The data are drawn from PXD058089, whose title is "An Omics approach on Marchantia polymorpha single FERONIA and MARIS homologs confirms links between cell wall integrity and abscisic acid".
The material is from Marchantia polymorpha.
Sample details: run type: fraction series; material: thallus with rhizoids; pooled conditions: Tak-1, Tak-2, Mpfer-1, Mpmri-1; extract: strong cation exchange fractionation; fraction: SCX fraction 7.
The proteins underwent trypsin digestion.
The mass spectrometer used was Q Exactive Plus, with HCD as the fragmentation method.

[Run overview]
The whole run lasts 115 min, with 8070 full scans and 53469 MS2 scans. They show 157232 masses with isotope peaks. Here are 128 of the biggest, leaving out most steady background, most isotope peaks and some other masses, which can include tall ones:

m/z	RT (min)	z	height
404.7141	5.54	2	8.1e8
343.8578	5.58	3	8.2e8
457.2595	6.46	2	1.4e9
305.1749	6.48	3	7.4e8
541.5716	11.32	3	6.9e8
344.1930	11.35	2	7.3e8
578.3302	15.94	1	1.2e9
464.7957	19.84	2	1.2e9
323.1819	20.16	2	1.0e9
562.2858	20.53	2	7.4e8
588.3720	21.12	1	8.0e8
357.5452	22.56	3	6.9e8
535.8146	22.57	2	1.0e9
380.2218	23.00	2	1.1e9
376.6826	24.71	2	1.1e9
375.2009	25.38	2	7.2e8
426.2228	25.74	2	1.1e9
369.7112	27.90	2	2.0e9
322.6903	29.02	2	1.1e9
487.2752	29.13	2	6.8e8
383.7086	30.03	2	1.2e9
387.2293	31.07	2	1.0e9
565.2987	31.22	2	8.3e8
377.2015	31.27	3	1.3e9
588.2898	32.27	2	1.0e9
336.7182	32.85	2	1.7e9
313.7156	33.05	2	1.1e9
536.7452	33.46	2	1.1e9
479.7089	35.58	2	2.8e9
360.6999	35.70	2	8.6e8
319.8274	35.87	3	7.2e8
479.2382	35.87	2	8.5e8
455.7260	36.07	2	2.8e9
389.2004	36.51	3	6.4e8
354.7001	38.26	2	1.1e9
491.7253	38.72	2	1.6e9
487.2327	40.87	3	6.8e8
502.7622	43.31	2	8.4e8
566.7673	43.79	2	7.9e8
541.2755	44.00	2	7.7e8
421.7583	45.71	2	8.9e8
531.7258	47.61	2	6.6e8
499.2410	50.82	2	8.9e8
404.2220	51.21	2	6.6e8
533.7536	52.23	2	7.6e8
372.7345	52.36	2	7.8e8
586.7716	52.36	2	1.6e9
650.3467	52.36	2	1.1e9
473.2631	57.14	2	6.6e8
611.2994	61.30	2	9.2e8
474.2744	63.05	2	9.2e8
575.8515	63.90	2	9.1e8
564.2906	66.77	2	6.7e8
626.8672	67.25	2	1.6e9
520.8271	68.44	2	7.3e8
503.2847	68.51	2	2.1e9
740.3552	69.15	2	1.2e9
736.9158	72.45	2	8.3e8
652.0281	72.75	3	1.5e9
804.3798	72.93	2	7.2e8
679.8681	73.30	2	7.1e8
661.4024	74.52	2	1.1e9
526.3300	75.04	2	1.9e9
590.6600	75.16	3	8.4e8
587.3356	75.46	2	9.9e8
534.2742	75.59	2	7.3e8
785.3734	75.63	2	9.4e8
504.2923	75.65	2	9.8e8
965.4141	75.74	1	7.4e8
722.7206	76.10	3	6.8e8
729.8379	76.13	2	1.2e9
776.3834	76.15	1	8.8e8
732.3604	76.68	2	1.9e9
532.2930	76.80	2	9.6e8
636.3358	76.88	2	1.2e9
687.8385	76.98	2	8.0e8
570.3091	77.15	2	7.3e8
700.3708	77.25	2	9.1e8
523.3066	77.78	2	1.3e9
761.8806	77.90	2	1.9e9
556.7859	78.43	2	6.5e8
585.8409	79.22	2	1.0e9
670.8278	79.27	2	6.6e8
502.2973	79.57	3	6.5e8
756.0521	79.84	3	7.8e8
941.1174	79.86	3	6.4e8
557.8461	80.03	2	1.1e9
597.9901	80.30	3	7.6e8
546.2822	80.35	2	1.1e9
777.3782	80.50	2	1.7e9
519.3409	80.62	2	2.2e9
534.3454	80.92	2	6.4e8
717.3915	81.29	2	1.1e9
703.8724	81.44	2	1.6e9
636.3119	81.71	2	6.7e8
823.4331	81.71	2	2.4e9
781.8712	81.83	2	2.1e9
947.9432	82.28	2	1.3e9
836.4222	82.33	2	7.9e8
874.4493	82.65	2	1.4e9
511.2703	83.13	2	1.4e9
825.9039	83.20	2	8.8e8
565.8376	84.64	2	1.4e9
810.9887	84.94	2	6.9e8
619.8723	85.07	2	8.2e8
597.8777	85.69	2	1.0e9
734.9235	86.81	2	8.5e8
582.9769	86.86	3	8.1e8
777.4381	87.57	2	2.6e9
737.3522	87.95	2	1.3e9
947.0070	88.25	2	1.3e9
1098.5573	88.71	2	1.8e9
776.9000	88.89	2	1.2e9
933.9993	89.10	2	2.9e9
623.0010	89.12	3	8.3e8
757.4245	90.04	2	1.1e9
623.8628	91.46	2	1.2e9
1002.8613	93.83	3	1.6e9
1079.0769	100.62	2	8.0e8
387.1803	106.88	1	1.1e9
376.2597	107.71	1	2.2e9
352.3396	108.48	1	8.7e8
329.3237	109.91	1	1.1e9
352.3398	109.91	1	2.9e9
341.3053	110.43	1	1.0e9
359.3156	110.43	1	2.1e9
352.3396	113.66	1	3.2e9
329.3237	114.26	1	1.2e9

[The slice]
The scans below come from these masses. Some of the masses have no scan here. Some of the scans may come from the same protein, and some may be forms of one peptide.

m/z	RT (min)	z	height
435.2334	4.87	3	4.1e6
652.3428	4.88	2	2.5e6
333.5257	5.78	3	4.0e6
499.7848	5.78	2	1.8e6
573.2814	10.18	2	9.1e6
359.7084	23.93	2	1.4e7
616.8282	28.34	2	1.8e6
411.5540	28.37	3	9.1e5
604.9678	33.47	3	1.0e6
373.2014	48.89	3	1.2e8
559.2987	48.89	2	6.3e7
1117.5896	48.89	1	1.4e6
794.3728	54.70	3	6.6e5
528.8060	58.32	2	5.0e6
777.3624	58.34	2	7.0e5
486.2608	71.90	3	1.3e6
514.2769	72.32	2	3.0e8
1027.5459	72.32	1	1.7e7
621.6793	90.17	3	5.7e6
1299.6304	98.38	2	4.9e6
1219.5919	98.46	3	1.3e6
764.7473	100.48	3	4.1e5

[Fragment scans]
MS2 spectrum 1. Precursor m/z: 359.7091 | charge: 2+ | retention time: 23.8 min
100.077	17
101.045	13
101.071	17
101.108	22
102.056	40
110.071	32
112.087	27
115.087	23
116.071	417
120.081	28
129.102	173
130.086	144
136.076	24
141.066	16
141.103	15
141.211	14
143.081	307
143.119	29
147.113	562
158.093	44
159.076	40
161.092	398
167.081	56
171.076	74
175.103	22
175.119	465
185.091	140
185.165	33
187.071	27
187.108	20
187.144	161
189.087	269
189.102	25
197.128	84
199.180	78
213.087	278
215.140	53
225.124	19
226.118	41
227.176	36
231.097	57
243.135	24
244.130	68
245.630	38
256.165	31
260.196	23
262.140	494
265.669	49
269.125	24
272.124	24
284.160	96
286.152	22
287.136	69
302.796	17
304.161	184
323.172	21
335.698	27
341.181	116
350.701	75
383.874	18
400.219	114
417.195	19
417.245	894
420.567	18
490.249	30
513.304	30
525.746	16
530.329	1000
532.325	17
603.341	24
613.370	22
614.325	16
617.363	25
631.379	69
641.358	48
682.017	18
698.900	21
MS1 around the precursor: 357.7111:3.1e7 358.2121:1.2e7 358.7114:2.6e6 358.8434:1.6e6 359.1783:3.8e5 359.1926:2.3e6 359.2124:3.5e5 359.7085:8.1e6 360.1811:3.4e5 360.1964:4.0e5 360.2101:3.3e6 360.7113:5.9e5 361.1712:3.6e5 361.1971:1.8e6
Putative peptide: TSIVNGK
Assignment confidence: 60%
Other contenders: none
From: HAT C-terminal dimerisation domain-containing protein (AXG93_2145s1110, A0A176W011), if the peptide is right
Fragment matches:
* 101.108 = K immonium
* 129.102 = y1-18
* 130.086 = y1-17
* 147.113 = y1
* 161.092 = a2
* 171.076 = b2-18
* 187.108 = y2-17
* 189.087 = b2
* 265.669 = y5^2+
* 284.160 = b3-18
* 350.701 = prec-18^2+
* 400.219 = y4-17
* 417.245 = y4
* 513.304 = y5-17
* 530.329 = y5
* 617.363 = y6

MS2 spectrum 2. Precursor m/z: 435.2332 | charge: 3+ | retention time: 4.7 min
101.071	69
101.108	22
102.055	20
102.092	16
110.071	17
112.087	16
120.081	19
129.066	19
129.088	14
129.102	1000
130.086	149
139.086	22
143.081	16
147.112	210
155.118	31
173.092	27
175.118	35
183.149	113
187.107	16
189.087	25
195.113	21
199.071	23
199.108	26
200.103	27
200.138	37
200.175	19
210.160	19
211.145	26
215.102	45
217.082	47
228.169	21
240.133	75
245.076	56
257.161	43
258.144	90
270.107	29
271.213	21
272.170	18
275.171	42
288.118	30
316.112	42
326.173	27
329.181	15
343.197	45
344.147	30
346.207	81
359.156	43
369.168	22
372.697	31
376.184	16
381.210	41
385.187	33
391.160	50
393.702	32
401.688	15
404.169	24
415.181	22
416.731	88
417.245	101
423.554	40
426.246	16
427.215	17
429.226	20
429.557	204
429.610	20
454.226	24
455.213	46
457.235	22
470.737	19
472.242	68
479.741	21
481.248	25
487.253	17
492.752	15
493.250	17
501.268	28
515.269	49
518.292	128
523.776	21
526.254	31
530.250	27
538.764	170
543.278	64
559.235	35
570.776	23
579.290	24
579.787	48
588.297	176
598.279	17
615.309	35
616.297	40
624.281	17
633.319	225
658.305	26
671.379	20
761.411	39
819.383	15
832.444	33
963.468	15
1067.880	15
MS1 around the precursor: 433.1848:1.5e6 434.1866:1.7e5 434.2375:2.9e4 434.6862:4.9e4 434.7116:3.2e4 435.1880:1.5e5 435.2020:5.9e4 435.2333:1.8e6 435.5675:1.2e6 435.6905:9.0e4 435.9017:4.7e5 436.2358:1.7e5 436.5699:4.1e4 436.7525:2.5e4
Putative peptide: KVDEAKDTAAQK
Assignment confidence: 99%
Other contenders: none
From: Uncharacterized protein (Mp_5g23710, A0AAF6BLK4)
Fragment matches:
* 101.071 = Q immonium
* 101.108 = a1
* 102.055 = E immonium
* 129.102 = y1-18
* 130.086 = y1-17
* 143.081 = internal AA
* 147.112 = y1
* 173.092 = internal TA
* 187.107 = internal VD-28
* 189.087 = internal DT-28
* 199.071 = internal DT-18
* 200.103 = internal AQ
* 200.138 = internal AK
* 200.175 = a2
* 210.160 = b2-18
* 211.145 = b2-17
* 215.102 = internal VD
* 217.082 = internal DT
* 228.169 = b2
* 245.076 = internal DE
* 257.161 = y2-18
* 258.144 = y2-17
* 270.107 = internal DTA-18
* 275.171 = y2
* 288.118 = internal DTA
* 316.112 = internal DEA
* 326.173 = b3-17
* 329.181 = y3-17
* 343.197 = b3
* 344.147 = internal VDE
* 346.207 = y3
* 359.156 = internal DTAA
* 372.697 = y7-17^2+
* 381.210 = y7^2+
* 385.187 = b7-17^2+
* 393.702 = b7^2+
* 415.181 = internal VDEA
* 416.731 = y8^2+
* 417.245 = y4
* 429.226 = prec-18^3+
* 429.557 = prec-17^3+
* 454.226 = b4-18
* 455.213 = b4-17
* 470.737 = b9-18^2+
* 472.242 = b4
* 479.741 = b9^2+
* 481.248 = y9^2+
* 501.268 = y5-17
* 515.269 = b10^2+
* 518.292 = y5
* 526.254 = b5-17
* 530.250 = y10-17^2+
* 538.764 = y10^2+
* 543.278 = b5
* 570.776 = b11-17^2+
* 579.290 = b11^2+
* 579.787 = y11-17^2+
* 588.297 = y11^2+
* 615.309 = y6-18
* 616.297 = y6-17
* 633.319 = y6
* 671.379 = b6
* 761.411 = y7
* 832.444 = y8

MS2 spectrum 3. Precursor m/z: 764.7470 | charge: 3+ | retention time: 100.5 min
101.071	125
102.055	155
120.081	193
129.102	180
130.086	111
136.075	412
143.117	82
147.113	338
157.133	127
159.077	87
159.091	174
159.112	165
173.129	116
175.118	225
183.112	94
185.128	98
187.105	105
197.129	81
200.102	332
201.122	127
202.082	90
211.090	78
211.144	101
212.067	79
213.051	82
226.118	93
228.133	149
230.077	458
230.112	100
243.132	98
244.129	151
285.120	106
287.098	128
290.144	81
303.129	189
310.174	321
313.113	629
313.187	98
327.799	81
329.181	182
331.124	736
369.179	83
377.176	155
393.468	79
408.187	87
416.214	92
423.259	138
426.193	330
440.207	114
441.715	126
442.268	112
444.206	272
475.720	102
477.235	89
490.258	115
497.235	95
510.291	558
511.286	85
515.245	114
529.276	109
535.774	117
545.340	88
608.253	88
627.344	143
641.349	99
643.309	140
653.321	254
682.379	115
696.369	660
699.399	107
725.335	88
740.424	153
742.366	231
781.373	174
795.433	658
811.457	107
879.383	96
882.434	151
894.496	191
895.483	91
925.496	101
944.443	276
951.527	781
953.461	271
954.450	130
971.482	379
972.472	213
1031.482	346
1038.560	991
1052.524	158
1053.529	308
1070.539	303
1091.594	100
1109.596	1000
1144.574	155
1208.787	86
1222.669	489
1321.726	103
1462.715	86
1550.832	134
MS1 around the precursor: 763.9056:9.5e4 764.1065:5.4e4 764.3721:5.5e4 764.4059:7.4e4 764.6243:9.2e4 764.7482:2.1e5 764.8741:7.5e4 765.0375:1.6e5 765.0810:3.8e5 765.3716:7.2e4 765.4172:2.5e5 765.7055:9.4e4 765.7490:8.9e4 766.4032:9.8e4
Putative peptide: DNTIAQVTGAVIASGVVWSLYK
Assignment confidence: 99%
Other contenders: none
From: LysM domain-containing protein (AXG93_3265s1020, A0A176VM98)
Fragment matches:
* 101.071 = Q immonium
* 129.102 = y1-18
* 130.086 = y1-17
* 136.075 = Y immonium
* 147.113 = y1
* 157.133 = internal IA-28
* 159.077 = internal TG
* 159.091 = W immonium
* 173.129 = internal VT-28
* 183.112 = internal VT-18
* 185.128 = internal IA
* 200.102 = internal AQ
* 201.122 = internal VT
* 202.082 = a2
* 212.067 = b2-18
* 213.051 = b2-17
* 226.118 = internal SGV-18
* 228.133 = internal QV
* 230.077 = b2
* 230.112 = internal TGA
* 244.129 = internal SGV
* 303.129 = a3
* 310.174 = y2
* 313.113 = b3-18
* 313.187 = internal IAQ
* 329.181 = internal NTI
* 331.124 = b3
* 416.214 = a4
* 423.259 = y3
* 426.193 = b4-18
* 444.206 = b4
* 497.235 = b5-18
* 510.291 = y4
* 515.245 = b5
* 643.309 = b6
* 696.369 = y5
* 725.335 = b7-17
* 742.366 = b7
* 795.433 = y6
* 882.434 = b9-18
* 894.496 = y7
* 951.527 = y8
* 953.461 = b10-18
* 954.450 = b10-17
* 971.482 = b10
* 1038.560 = y9
* 1052.524 = b11-18
* 1053.529 = b11-17
* 1070.539 = b11
* 1091.594 = y10-18
* 1109.596 = y10
* 1222.669 = y11
* 1321.726 = y12
* 1550.832 = y15

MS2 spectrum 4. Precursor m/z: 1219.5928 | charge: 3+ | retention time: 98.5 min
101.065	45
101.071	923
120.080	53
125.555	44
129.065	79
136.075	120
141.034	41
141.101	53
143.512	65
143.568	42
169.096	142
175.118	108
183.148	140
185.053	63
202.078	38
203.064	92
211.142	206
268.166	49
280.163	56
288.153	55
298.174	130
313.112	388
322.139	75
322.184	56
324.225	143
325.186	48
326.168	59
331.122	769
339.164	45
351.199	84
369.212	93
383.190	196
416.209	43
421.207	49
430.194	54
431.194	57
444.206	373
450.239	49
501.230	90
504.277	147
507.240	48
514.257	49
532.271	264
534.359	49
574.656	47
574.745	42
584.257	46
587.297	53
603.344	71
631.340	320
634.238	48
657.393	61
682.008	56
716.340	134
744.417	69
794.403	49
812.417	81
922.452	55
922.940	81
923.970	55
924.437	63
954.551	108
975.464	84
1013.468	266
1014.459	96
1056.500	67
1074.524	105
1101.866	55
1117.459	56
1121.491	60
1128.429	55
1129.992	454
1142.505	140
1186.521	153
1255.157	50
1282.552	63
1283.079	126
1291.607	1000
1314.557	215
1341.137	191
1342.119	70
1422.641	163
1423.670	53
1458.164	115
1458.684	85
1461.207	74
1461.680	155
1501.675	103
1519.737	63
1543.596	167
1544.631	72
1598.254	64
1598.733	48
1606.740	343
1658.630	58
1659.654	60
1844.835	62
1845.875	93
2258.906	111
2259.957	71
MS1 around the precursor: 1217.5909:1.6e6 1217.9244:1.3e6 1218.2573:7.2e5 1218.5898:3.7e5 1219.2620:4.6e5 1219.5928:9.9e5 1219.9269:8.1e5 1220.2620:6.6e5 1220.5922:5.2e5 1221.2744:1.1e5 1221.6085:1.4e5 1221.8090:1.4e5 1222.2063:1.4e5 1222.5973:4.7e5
Putative peptide: DSQLPLSAYVPLLPLNYLDNDGDEPAEEHQFR picked at isotope +1
Assignment confidence: 99%
Other contenders: none
From: Uncharacterized protein (AXG93_1335s1010, A0A176W679)
Fragment matches:
* 101.071 = Q immonium
* 120.080 = F immonium
* 136.075 = Y immonium
* 141.101 = internal PA-28
* 169.096 = internal PA
* 175.118 = y1
* 183.148 = internal LP-28
* 185.053 = b2-18
* 203.064 = b2
* 211.142 = internal LP
* 280.163 = internal PLS-18
* 298.174 = internal PLS
* 313.112 = b3-18
* 322.139 = internal SAY
* 322.184 = y2
* 324.225 = internal LPL
* 325.186 = internal PLN
* 331.122 = b3
* 369.212 = internal PLSA
* 416.209 = a4
* 421.207 = internal SAYV
* 444.206 = b4
* 450.239 = y3
* 504.277 = internal LNYL
* 507.240 = y8^2+
* 532.271 = internal PLSAY
* 534.359 = internal PLLPL
* 587.297 = y4
* 631.340 = internal PLSAYV
* 716.340 = y5
* 794.403 = b8-18
* 812.417 = b8
* 975.464 = b9
* 1013.468 = y8
* 1074.524 = b10
* 1121.491 = y19-17^2+
* 1129.992 = y19^2+
* 1142.505 = y9
* 1186.521 = y20^2+
* 1283.079 = y22-17^2+
* 1291.607 = y22^2+
* 1314.557 = y11
* 1341.137 = y23^2+
* 1422.641 = y24^2+
* 1458.164 = y25^2+
* 1501.675 = y26^2+
* 1598.254 = y28-17^2+
* 1606.740 = y28^2+
* 1658.630 = y14

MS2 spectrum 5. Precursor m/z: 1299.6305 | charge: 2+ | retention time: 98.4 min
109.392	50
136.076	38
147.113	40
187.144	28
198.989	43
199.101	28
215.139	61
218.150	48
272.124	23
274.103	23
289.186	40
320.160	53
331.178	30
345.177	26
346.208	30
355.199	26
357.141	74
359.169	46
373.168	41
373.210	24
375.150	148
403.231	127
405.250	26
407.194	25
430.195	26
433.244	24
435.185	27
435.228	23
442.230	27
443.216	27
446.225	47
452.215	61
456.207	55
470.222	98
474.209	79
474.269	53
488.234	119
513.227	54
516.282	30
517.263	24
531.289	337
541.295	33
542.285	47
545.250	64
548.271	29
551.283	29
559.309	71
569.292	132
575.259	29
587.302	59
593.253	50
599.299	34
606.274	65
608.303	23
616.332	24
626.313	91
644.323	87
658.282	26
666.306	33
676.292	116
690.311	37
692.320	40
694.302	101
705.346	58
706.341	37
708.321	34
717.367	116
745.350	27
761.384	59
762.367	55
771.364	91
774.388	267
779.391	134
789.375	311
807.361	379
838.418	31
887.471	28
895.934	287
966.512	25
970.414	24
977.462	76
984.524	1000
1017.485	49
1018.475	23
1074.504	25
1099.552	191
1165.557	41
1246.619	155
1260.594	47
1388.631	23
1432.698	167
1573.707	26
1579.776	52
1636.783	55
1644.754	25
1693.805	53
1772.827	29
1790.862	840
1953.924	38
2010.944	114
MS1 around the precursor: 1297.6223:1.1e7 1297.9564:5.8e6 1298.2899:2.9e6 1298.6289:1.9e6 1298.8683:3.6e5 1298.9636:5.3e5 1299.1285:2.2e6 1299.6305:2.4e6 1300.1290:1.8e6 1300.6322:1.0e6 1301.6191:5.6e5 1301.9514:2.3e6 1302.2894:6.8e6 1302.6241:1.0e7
Putative peptide: LTGTDVGYPGGFWFDPLGWGAGGAAK picked at isotope +1
Assignment confidence: 99%
Other contenders: none
From: Chlorophyll a-b binding protein, chloroplastic (AXG93_223s1010, A0A176W799)
Fragment matches:
* 136.076 = Y immonium
* 147.113 = y1
* 187.144 = a2
* 215.139 = b2
* 218.150 = y2
* 272.124 = internal DVG
* 274.103 = internal GTD
* 289.186 = y3
* 320.160 = internal VGY
* 346.208 = y4
* 355.199 = b4-18
* 359.169 = internal PGGF
* 373.168 = internal GTDV
* 373.210 = b4
* 375.150 = internal TGTD
* 403.231 = y5
* 435.185 = internal DVGY
* 470.222 = b5-18
* 474.269 = y6
* 488.234 = b5
* 531.289 = y7
* 545.250 = internal PGGFW
* 559.309 = a6
* 569.292 = b6-18
* 587.302 = b6
* 616.332 = a7
* 626.313 = b7-18
* 644.323 = b7
* 692.320 = internal PGGFWF
* 717.367 = y8
* 774.388 = y9
* 789.375 = b8-18
* 887.471 = y10
* 895.934 = y18^2+
* 977.462 = y19^2+
* 984.524 = y11
* 1018.475 = b11
* 1099.552 = y12
* 1165.557 = b12
* 1246.619 = y13
* 1432.698 = y14
* 1579.776 = y15
* 1636.783 = y16
* 1693.805 = y17
* 1790.862 = y18
* 1953.924 = y19
* 2010.944 = y20

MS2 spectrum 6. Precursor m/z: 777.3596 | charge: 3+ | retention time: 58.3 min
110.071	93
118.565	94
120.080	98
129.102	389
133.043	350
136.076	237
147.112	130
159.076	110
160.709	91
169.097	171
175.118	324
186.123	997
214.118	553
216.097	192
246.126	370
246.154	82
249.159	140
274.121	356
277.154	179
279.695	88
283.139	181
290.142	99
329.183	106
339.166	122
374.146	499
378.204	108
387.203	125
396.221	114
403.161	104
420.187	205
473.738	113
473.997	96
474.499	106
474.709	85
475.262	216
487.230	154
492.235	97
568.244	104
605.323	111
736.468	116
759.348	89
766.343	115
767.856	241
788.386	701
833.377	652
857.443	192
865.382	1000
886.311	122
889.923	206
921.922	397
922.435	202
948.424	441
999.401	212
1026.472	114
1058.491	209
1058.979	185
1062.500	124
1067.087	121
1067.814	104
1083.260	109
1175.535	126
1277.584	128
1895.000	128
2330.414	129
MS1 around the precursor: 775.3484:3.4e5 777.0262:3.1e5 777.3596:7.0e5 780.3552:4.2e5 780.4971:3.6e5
Putative peptide: no confident match

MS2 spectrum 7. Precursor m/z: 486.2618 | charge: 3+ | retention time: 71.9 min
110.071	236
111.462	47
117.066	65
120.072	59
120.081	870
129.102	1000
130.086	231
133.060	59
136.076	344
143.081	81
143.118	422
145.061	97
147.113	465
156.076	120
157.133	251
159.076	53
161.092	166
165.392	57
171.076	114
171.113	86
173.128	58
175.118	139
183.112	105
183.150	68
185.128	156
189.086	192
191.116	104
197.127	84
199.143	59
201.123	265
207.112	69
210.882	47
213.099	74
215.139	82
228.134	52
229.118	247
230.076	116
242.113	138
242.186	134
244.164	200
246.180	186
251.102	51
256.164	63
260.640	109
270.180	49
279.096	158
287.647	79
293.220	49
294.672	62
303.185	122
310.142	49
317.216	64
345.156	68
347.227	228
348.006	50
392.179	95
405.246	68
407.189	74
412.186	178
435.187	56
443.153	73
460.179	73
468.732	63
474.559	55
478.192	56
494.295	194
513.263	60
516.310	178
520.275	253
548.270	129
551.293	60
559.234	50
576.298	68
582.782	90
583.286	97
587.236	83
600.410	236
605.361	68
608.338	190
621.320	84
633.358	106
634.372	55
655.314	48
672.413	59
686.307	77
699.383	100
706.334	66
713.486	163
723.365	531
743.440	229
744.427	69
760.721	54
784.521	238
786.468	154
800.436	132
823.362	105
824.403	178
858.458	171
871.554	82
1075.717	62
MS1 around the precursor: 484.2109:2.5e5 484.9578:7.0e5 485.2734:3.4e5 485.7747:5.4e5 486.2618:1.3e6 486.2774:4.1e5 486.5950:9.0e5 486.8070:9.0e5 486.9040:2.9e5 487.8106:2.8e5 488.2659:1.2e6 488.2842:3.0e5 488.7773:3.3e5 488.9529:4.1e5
Putative peptide: LKYDLTDNFTVK
Assignment confidence: 99%
Other contenders: none
From: Uncharacterized protein (AXG93_1550s1140, A0A176WQ12)
Fragment matches:
* 120.081 = F immonium
* 129.102 = y1-18
* 130.086 = y1-17
* 136.076 = Y immonium
* 147.113 = y1
* 242.186 = b2
* 246.180 = y2
* 260.640 = b4^2+
* 347.227 = y3
* 392.179 = internal YDL
* 405.246 = b3
* 407.189 = internal KYD
* 478.192 = internal TDNF
* 494.295 = y4
* 520.275 = b4
* 605.361 = a5
* 608.338 = y5
* 633.358 = b5
* 706.334 = y6-17
* 723.365 = y6
Likely interfering peptide: TSALLAVGLK (2+), giving b2 189.086, y3 317.216, y7 713.486, y8 784.521, y9 871.554

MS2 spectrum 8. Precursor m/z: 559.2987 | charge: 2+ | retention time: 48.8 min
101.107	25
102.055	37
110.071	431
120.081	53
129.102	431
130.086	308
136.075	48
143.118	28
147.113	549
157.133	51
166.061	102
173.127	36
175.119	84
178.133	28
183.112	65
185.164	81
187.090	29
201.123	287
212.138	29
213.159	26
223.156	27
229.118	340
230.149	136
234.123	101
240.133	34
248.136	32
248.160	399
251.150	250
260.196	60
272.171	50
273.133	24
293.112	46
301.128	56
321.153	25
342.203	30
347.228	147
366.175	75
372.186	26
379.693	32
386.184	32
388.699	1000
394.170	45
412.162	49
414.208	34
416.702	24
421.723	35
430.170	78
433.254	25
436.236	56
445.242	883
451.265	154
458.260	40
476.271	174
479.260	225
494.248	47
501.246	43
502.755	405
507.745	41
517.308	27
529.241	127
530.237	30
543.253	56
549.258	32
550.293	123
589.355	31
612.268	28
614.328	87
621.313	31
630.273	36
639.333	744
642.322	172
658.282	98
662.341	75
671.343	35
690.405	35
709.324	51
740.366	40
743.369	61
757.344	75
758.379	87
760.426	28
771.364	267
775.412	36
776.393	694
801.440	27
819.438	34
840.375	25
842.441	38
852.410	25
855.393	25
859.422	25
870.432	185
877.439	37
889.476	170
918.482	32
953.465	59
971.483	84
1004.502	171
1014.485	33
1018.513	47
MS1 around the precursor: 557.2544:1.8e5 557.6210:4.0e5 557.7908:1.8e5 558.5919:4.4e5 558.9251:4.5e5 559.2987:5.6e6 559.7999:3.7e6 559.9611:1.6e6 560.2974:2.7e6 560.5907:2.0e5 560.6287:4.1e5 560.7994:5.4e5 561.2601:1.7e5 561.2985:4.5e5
Putative peptide: LDIHYEVTK
Assignment confidence: 99%
Other contenders: none
From: LysM domain-containing protein (AXG93_3265s1020, A0A176VM98)
Fragment matches:
* 101.107 = K immonium
* 102.055 = E immonium
* 110.071 = H immonium
* 129.102 = y1-18
* 130.086 = y1-17
* 136.075 = Y immonium
* 147.113 = y1
* 201.123 = a2
* 223.156 = internal IH-28
* 229.118 = b2
* 230.149 = y2-18
* 240.133 = b4^2+
* 248.160 = y2
* 251.150 = internal IH
* 273.133 = internal HY-28
* 293.112 = internal YE
* 301.128 = internal HY
* 342.203 = b3
* 347.228 = y3
* 366.175 = internal DIH
* 379.693 = y6-18^2+
* 386.184 = b6^2+
* 388.699 = y6^2+
* 412.162 = internal HYE-18
* 430.170 = internal HYE
* 436.236 = y7-18^2+
* 445.242 = y7^2+
* 451.265 = a4
* 458.260 = y4-18
* 476.271 = y4
* 479.260 = b4
* 502.755 = y8^2+
* 529.241 = internal DIHY
* 543.253 = internal IHYE
* 550.293 = prec-18^2+
* 614.328 = a5
* 639.333 = y5
* 642.322 = b5
* 743.369 = a6
* 758.379 = y6-18
* 771.364 = b6
* 776.393 = y6
* 842.441 = a7
* 870.432 = b7
* 889.476 = y7
* 953.465 = b8-18
* 971.483 = b8
* 1004.502 = y8

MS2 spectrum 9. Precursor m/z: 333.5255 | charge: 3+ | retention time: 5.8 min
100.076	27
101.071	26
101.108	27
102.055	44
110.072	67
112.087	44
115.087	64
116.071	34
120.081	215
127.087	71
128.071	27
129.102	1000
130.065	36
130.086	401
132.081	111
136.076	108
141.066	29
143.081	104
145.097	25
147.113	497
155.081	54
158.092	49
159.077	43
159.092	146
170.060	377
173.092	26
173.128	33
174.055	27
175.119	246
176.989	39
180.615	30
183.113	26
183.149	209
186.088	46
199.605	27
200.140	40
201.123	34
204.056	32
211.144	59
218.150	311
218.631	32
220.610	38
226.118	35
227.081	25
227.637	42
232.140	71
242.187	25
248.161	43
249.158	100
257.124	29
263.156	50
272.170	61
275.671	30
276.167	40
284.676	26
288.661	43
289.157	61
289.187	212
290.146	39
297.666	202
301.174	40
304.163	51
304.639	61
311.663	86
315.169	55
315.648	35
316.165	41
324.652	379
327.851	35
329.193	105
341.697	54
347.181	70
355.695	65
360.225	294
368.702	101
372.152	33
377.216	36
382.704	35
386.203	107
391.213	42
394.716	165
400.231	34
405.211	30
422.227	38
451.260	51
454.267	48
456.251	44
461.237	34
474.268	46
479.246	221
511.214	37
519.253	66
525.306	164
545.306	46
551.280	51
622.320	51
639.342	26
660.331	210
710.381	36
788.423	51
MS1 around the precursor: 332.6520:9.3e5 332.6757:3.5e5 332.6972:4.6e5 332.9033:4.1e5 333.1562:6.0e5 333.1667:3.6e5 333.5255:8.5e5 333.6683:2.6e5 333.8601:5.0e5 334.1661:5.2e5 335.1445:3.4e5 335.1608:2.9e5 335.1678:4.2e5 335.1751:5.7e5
Putative peptide: PIKDANAAAK
Assignment confidence: 99%
Other contenders: none
From: ribose-5-phosphate isomerase (AXG93_855s1030, A0A176VWL8)
Fragment matches:
* 101.108 = K immonium
* 129.102 = y1-18
* 130.086 = y1-17
* 145.097 = y3^2+
* 147.113 = y1
* 180.615 = y4^2+
* 183.149 = a2
* 200.140 = y2-18
* 201.123 = y2-17
* 211.144 = b2
* 218.150 = y2
* 218.631 = b4-18^2+
* 227.637 = b4^2+
* 257.124 = internal ANA
* 263.156 = b5^2+
* 289.187 = y3
* 301.174 = y9^3+
* 311.663 = b6-17^2+
* 315.169 = internal KDA
* 327.851 = prec-17^3+
* 347.181 = b7-17^2+
* 355.695 = b7^2+
* 360.225 = y4
* 372.152 = internal DANA
* 382.704 = b8-17^2+
* 386.203 = y8-17^2+
* 391.213 = b8^2+
* 394.716 = y8^2+
* 451.260 = y9^2+
* 454.267 = b4
* 474.268 = y5
* 525.306 = b5
* 545.306 = y6
* 622.320 = b6-17
* 639.342 = b6
* 660.331 = y7
* 710.381 = b7
* 788.423 = y8

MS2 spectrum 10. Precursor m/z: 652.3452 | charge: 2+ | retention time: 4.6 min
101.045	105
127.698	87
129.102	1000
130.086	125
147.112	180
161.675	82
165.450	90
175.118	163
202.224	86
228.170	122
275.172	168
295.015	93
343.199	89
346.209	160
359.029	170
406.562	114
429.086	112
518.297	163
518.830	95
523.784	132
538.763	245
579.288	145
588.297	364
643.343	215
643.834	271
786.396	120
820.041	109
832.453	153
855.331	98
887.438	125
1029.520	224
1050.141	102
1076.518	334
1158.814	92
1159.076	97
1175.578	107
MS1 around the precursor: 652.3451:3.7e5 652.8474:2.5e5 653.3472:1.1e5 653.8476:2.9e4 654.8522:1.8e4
The same neutral mass as scan 2, at another charge and at about the same time. The peaks in common include that scan's b11^2+, y1, y2, y3, y5, y8, y10^2+ and y11^2+.
Putative peptide: KVDEAKDTAAQK
Assignment confidence: 99%
Other contenders: none
From: Uncharacterized protein (Mp_5g23710, A0AAF6BLK4)
Fragment matches:
* 129.102 = y1-18
* 130.086 = y1-17
* 147.112 = y1
* 228.170 = b2
* 275.172 = y2
* 343.199 = b3
* 346.209 = y3
* 518.297 = y5
* 538.763 = y10^2+
* 579.288 = b11^2+
* 588.297 = y11^2+
* 643.343 = prec-18^2+
* 643.834 = prec-17^2+
* 786.396 = b7
* 832.453 = y8
* 887.438 = b8
* 1029.520 = b10
* 1076.518 = y10
* 1175.578 = y11

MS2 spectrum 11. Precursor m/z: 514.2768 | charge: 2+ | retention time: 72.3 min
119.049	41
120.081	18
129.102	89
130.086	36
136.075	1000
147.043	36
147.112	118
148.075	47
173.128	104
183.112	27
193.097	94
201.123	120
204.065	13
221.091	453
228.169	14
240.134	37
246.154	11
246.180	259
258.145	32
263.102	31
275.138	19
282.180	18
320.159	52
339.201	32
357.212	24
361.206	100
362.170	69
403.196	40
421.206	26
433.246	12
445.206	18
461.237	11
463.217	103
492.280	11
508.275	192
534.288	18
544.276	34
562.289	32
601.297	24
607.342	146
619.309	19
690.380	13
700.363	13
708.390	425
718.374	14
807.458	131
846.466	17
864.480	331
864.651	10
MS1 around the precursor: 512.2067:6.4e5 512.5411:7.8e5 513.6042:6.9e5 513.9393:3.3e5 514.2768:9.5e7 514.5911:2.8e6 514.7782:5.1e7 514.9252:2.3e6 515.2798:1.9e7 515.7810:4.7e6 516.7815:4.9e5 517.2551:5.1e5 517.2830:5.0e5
Putative peptide: YGVTVFDVK
Assignment confidence: 99%
Other contenders: none
From: LysM domain-containing protein (AXG93_3265s1020, A0A176VM98)
Fragment matches:
* 120.081 = F immonium
* 129.102 = y1-18
* 130.086 = y1-17
* 136.075 = Y immonium
* 147.112 = y1
* 173.128 = internal VT-28
* 183.112 = internal VT-18
* 193.097 = a2
* 201.123 = internal VT
* 221.091 = b2
* 228.169 = y2-18
* 240.134 = internal GVT-18
* 246.180 = y2
* 258.145 = internal GVT
* 263.102 = internal FD
* 320.159 = b3
* 357.212 = internal GVTV
* 361.206 = y3
* 362.170 = internal VFD
* 403.196 = b4-18
* 421.206 = b4
* 461.237 = internal VFDV
* 463.217 = internal TVFD
* 508.275 = y4
* 607.342 = y5
* 690.380 = y6-18
* 708.390 = y6
* 807.458 = y7
* 846.466 = y8-18
* 864.480 = y8

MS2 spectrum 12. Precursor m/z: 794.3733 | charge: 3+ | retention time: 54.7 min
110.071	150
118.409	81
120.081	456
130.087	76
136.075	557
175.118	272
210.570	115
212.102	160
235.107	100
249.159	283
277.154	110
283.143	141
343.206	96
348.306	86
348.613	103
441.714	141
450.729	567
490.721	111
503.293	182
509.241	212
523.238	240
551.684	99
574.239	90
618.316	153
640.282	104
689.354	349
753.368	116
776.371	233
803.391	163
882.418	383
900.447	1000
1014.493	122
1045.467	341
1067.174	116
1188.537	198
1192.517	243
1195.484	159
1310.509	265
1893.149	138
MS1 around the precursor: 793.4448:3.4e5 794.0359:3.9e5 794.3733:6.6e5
Putative peptide: VLHQQM(ox)EYFSSNPNADTINR picked at isotope +1
Assignment confidence: 90%
Other contenders: VLH(ox)QQMEYFSSNPNADTINR picked at isotope +1 - 10%
Localization is not certain.
From: Uncharacterized protein (AXG93_815s1090, A0A176W049)
Fragment matches for the leading candidate:
* 110.071 = H immonium
* 120.081 = F immonium
* 136.075 = Y immonium
* 175.118 = y1
* 212.102 = internal NP
* 235.107 = internal FS
* 441.714 = b7^2+
* 450.729 = y8^2+
* 503.293 = y4
* 523.238 = b8^2+
* 618.316 = y5
* 640.282 = b10^2+
* 689.354 = y6
* 753.368 = b6
* 803.391 = y7
* 882.418 = b7
* 900.447 = y8
* 1014.493 = y9
* 1045.467 = b8
* 1188.537 = y11

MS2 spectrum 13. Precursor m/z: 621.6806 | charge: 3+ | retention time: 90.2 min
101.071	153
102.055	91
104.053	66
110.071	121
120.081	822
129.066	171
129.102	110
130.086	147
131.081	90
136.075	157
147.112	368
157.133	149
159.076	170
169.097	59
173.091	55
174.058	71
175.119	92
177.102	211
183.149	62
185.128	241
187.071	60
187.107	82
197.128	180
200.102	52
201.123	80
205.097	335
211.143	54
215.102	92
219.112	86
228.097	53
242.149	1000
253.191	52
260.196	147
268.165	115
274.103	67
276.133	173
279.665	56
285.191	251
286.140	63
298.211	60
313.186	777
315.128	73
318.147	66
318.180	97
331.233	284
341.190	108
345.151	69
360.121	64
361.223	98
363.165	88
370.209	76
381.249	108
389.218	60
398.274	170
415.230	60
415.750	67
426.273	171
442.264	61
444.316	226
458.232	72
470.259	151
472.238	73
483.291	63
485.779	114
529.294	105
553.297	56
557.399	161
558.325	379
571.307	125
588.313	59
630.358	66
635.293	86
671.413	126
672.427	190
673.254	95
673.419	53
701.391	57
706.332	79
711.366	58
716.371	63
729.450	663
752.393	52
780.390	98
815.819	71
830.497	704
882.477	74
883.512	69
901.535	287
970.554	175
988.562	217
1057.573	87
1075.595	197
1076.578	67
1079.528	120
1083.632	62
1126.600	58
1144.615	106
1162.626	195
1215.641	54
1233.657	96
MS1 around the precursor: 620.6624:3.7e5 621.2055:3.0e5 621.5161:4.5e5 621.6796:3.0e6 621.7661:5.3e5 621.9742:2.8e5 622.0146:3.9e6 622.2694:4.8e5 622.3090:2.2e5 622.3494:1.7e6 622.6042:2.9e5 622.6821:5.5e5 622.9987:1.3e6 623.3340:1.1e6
Putative peptide: VDDTVHLLDAILPQSVK
Assignment confidence: 90%
Other contenders: none
From: Uncharacterized protein (AXG93_1335s1010, A0A176W679)
Fragment matches:
* 101.071 = Q immonium
* 110.071 = H immonium
* 129.102 = y1-18
* 130.086 = y1-17
* 147.112 = y1
* 187.107 = a2
* 215.102 = b2
* 279.665 = y5^2+
* 485.779 = y9^2+
* 558.325 = y5
* 671.413 = y6
* 752.393 = a7
* 780.390 = b7
* 882.477 = y16^2+
* 970.554 = y9
* 1079.528 = b10
* 1083.632 = y10

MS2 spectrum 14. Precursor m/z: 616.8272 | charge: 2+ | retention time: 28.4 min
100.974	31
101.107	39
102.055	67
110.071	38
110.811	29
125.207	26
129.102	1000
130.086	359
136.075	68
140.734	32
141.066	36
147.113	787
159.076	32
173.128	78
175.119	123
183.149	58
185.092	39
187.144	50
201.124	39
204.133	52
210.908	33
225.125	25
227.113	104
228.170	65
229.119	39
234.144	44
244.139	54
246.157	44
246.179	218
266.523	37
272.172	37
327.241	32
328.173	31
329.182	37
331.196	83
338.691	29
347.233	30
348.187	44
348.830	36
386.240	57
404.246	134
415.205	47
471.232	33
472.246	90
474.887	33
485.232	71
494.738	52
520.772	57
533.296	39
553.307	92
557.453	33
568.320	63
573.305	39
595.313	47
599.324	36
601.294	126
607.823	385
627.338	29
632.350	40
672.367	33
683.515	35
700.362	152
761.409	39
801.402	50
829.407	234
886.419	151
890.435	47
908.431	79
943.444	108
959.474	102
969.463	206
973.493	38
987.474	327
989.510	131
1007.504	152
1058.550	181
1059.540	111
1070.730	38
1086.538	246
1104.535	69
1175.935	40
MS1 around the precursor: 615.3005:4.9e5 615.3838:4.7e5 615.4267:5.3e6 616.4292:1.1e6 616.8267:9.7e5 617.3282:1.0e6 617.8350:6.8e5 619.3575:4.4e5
Putative peptide: SRVEEVEGTVK
Assignment confidence: 99%
Other contenders: none
From: Uncharacterized protein (AXG93_1335s1010, A0A176W679)
Fragment matches:
* 101.107 = K immonium
* 102.055 = E immonium
* 129.102 = y1-18
* 130.086 = y1-17
* 141.066 = internal GT-18
* 147.113 = y1
* 159.076 = internal GT
* 173.128 = internal TV-28
* 201.124 = internal TV
* 227.113 = b2-17
* 228.170 = y2-18
* 229.119 = internal VE
* 244.139 = b2
* 246.179 = y2
* 347.233 = y3
* 386.240 = y4-18
* 404.246 = y4
* 415.205 = b7^2+
* 472.246 = b4
* 485.232 = b9-18^2+
* 533.296 = y5
* 573.305 = y10^2+
* 601.294 = b5
* 607.823 = prec-18^2+
* 632.350 = y6
* 672.367 = a6
* 700.362 = b6
* 761.409 = y7
* 801.402 = a7
* 829.407 = b7
* 886.419 = b8
* 890.435 = y8
* 959.474 = a9
* 969.463 = b9-18
* 987.474 = b9
* 989.510 = y9
* 1058.550 = a10
* 1086.538 = b10

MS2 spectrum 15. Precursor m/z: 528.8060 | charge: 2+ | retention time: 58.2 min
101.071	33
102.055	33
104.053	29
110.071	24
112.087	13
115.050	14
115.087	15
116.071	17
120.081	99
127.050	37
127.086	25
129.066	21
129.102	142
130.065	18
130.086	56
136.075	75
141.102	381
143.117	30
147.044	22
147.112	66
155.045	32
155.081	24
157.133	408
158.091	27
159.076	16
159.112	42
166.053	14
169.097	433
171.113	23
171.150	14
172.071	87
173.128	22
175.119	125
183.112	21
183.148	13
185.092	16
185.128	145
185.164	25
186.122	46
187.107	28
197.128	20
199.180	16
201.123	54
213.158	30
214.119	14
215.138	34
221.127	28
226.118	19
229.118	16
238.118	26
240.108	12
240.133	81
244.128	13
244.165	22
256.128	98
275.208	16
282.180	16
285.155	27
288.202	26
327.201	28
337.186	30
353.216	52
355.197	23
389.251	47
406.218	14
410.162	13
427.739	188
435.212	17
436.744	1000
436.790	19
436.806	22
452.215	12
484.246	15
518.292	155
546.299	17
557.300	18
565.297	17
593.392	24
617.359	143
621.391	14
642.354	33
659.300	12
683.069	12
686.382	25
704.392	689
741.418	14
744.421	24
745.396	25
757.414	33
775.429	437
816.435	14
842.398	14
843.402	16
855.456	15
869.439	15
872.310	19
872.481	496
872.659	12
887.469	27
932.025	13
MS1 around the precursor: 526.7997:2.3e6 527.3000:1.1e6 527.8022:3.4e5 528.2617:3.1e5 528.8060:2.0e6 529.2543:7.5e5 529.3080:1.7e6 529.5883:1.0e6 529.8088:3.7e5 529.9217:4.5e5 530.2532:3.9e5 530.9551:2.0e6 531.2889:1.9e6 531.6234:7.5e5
Putative peptide: none found

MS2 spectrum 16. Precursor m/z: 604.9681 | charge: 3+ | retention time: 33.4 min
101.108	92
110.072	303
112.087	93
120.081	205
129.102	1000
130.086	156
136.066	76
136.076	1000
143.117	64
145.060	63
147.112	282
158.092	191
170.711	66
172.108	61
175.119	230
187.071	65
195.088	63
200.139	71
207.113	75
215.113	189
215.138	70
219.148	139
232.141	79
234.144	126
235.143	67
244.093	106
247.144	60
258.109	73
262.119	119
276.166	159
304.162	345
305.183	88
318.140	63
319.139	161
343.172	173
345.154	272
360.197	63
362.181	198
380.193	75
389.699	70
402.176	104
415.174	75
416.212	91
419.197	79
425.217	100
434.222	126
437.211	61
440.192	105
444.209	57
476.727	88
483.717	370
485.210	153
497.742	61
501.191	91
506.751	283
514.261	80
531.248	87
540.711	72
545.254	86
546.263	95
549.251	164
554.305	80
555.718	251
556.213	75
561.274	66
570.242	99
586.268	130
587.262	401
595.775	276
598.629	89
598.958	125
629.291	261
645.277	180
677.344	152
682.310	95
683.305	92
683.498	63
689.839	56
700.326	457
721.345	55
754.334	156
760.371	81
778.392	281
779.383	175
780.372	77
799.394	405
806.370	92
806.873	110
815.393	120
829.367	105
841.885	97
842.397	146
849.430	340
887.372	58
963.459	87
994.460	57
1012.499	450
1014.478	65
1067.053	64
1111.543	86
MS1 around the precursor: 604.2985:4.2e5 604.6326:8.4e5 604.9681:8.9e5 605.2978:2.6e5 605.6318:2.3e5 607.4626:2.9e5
Putative peptide: KAGDAADAVYATKDEASK picked at isotope +2
Assignment confidence: 99%
Other contenders: none
From: Uncharacterized protein (Mp_5g23710, A0AAF6BLK4)
Fragment matches:
* 101.108 = a1
* 120.081 = b3-18^2+
* 129.102 = y1-18
* 130.086 = y1-17
* 136.076 = Y immonium
* 147.112 = y1
* 187.071 = internal DA
* 200.139 = b2
* 234.144 = y2
* 244.093 = internal AGD
* 258.109 = internal DAA
* 305.183 = y3
* 389.699 = y7^2+
* 416.212 = y4-18
* 425.217 = y8^2+
* 434.222 = y4
* 444.209 = internal KDEA
* 497.742 = y9-18^2+
* 506.751 = y9^2+
* 514.261 = b6
* 549.251 = y5
* 598.629 = prec-17^3+
* 598.958 = prec-17^3+ iso1
* 629.291 = b7
* 677.344 = y6
* 682.310 = b8-18
* 683.305 = b8-17
* 700.326 = b8
* 760.371 = y7-18
* 778.392 = y7
* 780.372 = b16-18^2+
* 799.394 = b9
* 806.370 = y16^2+
* 806.873 = y16^2+ iso1
* 841.885 = y17^2+
* 849.430 = y8
* 1012.499 = y9

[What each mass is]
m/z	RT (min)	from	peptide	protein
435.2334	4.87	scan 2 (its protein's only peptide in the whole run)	KVDEAKDTAAQK	Uncharacterized protein (A0AAF6BLK4) (rests on one peptide)
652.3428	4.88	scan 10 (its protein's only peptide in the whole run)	KVDEAKDTAAQK	Uncharacterized protein (A0AAF6BLK4) (rests on one peptide)
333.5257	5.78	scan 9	PIKDANAAAK	ribose-5-phosphate isomerase (A0A176VWL8)
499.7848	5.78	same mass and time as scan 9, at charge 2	PIKDANAAAK	ribose-5-phosphate isomerase (A0A176VWL8)
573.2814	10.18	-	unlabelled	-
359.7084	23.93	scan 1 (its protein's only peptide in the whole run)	TSIVNGK (uncertain)	HAT C-terminal dimerisation domain-containing protein (A0A176W011), if the peptide is right (rests on one peptide)
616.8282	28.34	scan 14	SRVEEVEGTVK	Uncharacterized protein (A0A176W679)
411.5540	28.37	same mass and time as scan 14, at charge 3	SRVEEVEGTVK	Uncharacterized protein (A0A176W679)
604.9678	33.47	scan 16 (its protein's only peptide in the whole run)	KAGDAADAVYATKDEASK picked at isotope +2	Uncharacterized protein (A0AAF6BLK4) (rests on one peptide)
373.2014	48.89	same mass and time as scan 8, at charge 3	LDIHYEVTK	LysM domain-containing protein (A0A176VM98)
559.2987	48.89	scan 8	LDIHYEVTK	LysM domain-containing protein (A0A176VM98)
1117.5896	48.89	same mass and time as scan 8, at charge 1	LDIHYEVTK	LysM domain-containing protein (A0A176VM98)
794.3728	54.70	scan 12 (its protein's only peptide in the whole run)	VLHQQM(ox)EYFSSNPNADTINR picked at isotope +1 (site uncertain)	Uncharacterized protein (A0A176W049) (rests on one peptide)
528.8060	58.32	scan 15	unlabelled	-
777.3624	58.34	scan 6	unlabelled	-
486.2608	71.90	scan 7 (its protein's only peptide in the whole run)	LKYDLTDNFTVK	Uncharacterized protein (A0A176WQ12) (rests on one peptide)
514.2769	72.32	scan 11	YGVTVFDVK	LysM domain-containing protein (A0A176VM98)
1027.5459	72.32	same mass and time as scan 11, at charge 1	YGVTVFDVK	LysM domain-containing protein (A0A176VM98)
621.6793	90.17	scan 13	VDDTVHLLDAILPQSVK	Uncharacterized protein (A0A176W679)
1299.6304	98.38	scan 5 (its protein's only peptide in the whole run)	LTGTDVGYPGGFWFDPLGWGAGGAAK picked at isotope +1	Chlorophyll a-b binding protein, chloroplastic (A0A176W799) (rests on one peptide)
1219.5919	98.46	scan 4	DSQLPLSAYVPLLPLNYLDNDGDEPAEEHQFR picked at isotope +1	Uncharacterized protein (A0A176W679)
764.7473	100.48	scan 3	DNTIAQVTGAVIASGVVWSLYK	LysM domain-containing protein (A0A176VM98)

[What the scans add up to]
- Scans 2, 10 and 16: 2 peptides of Uncharacterized protein (Mp_5g23710, A0AAF6BLK4). These scans cover residues 90-101 and 185-202 of its 319 residues.
- Scans 3, 8 and 11: 3 peptides of LysM domain-containing protein (AXG93_3265s1020, A0A176VM98). These scans cover residues 20-41, 74-82 and 93-101 of its 174 residues.
- Scans 4, 13 and 14: 3 peptides of Uncharacterized protein (AXG93_1335s1010, A0A176W679). These scans cover residues 61-71, 96-112 and 193-224 of its 226 residues.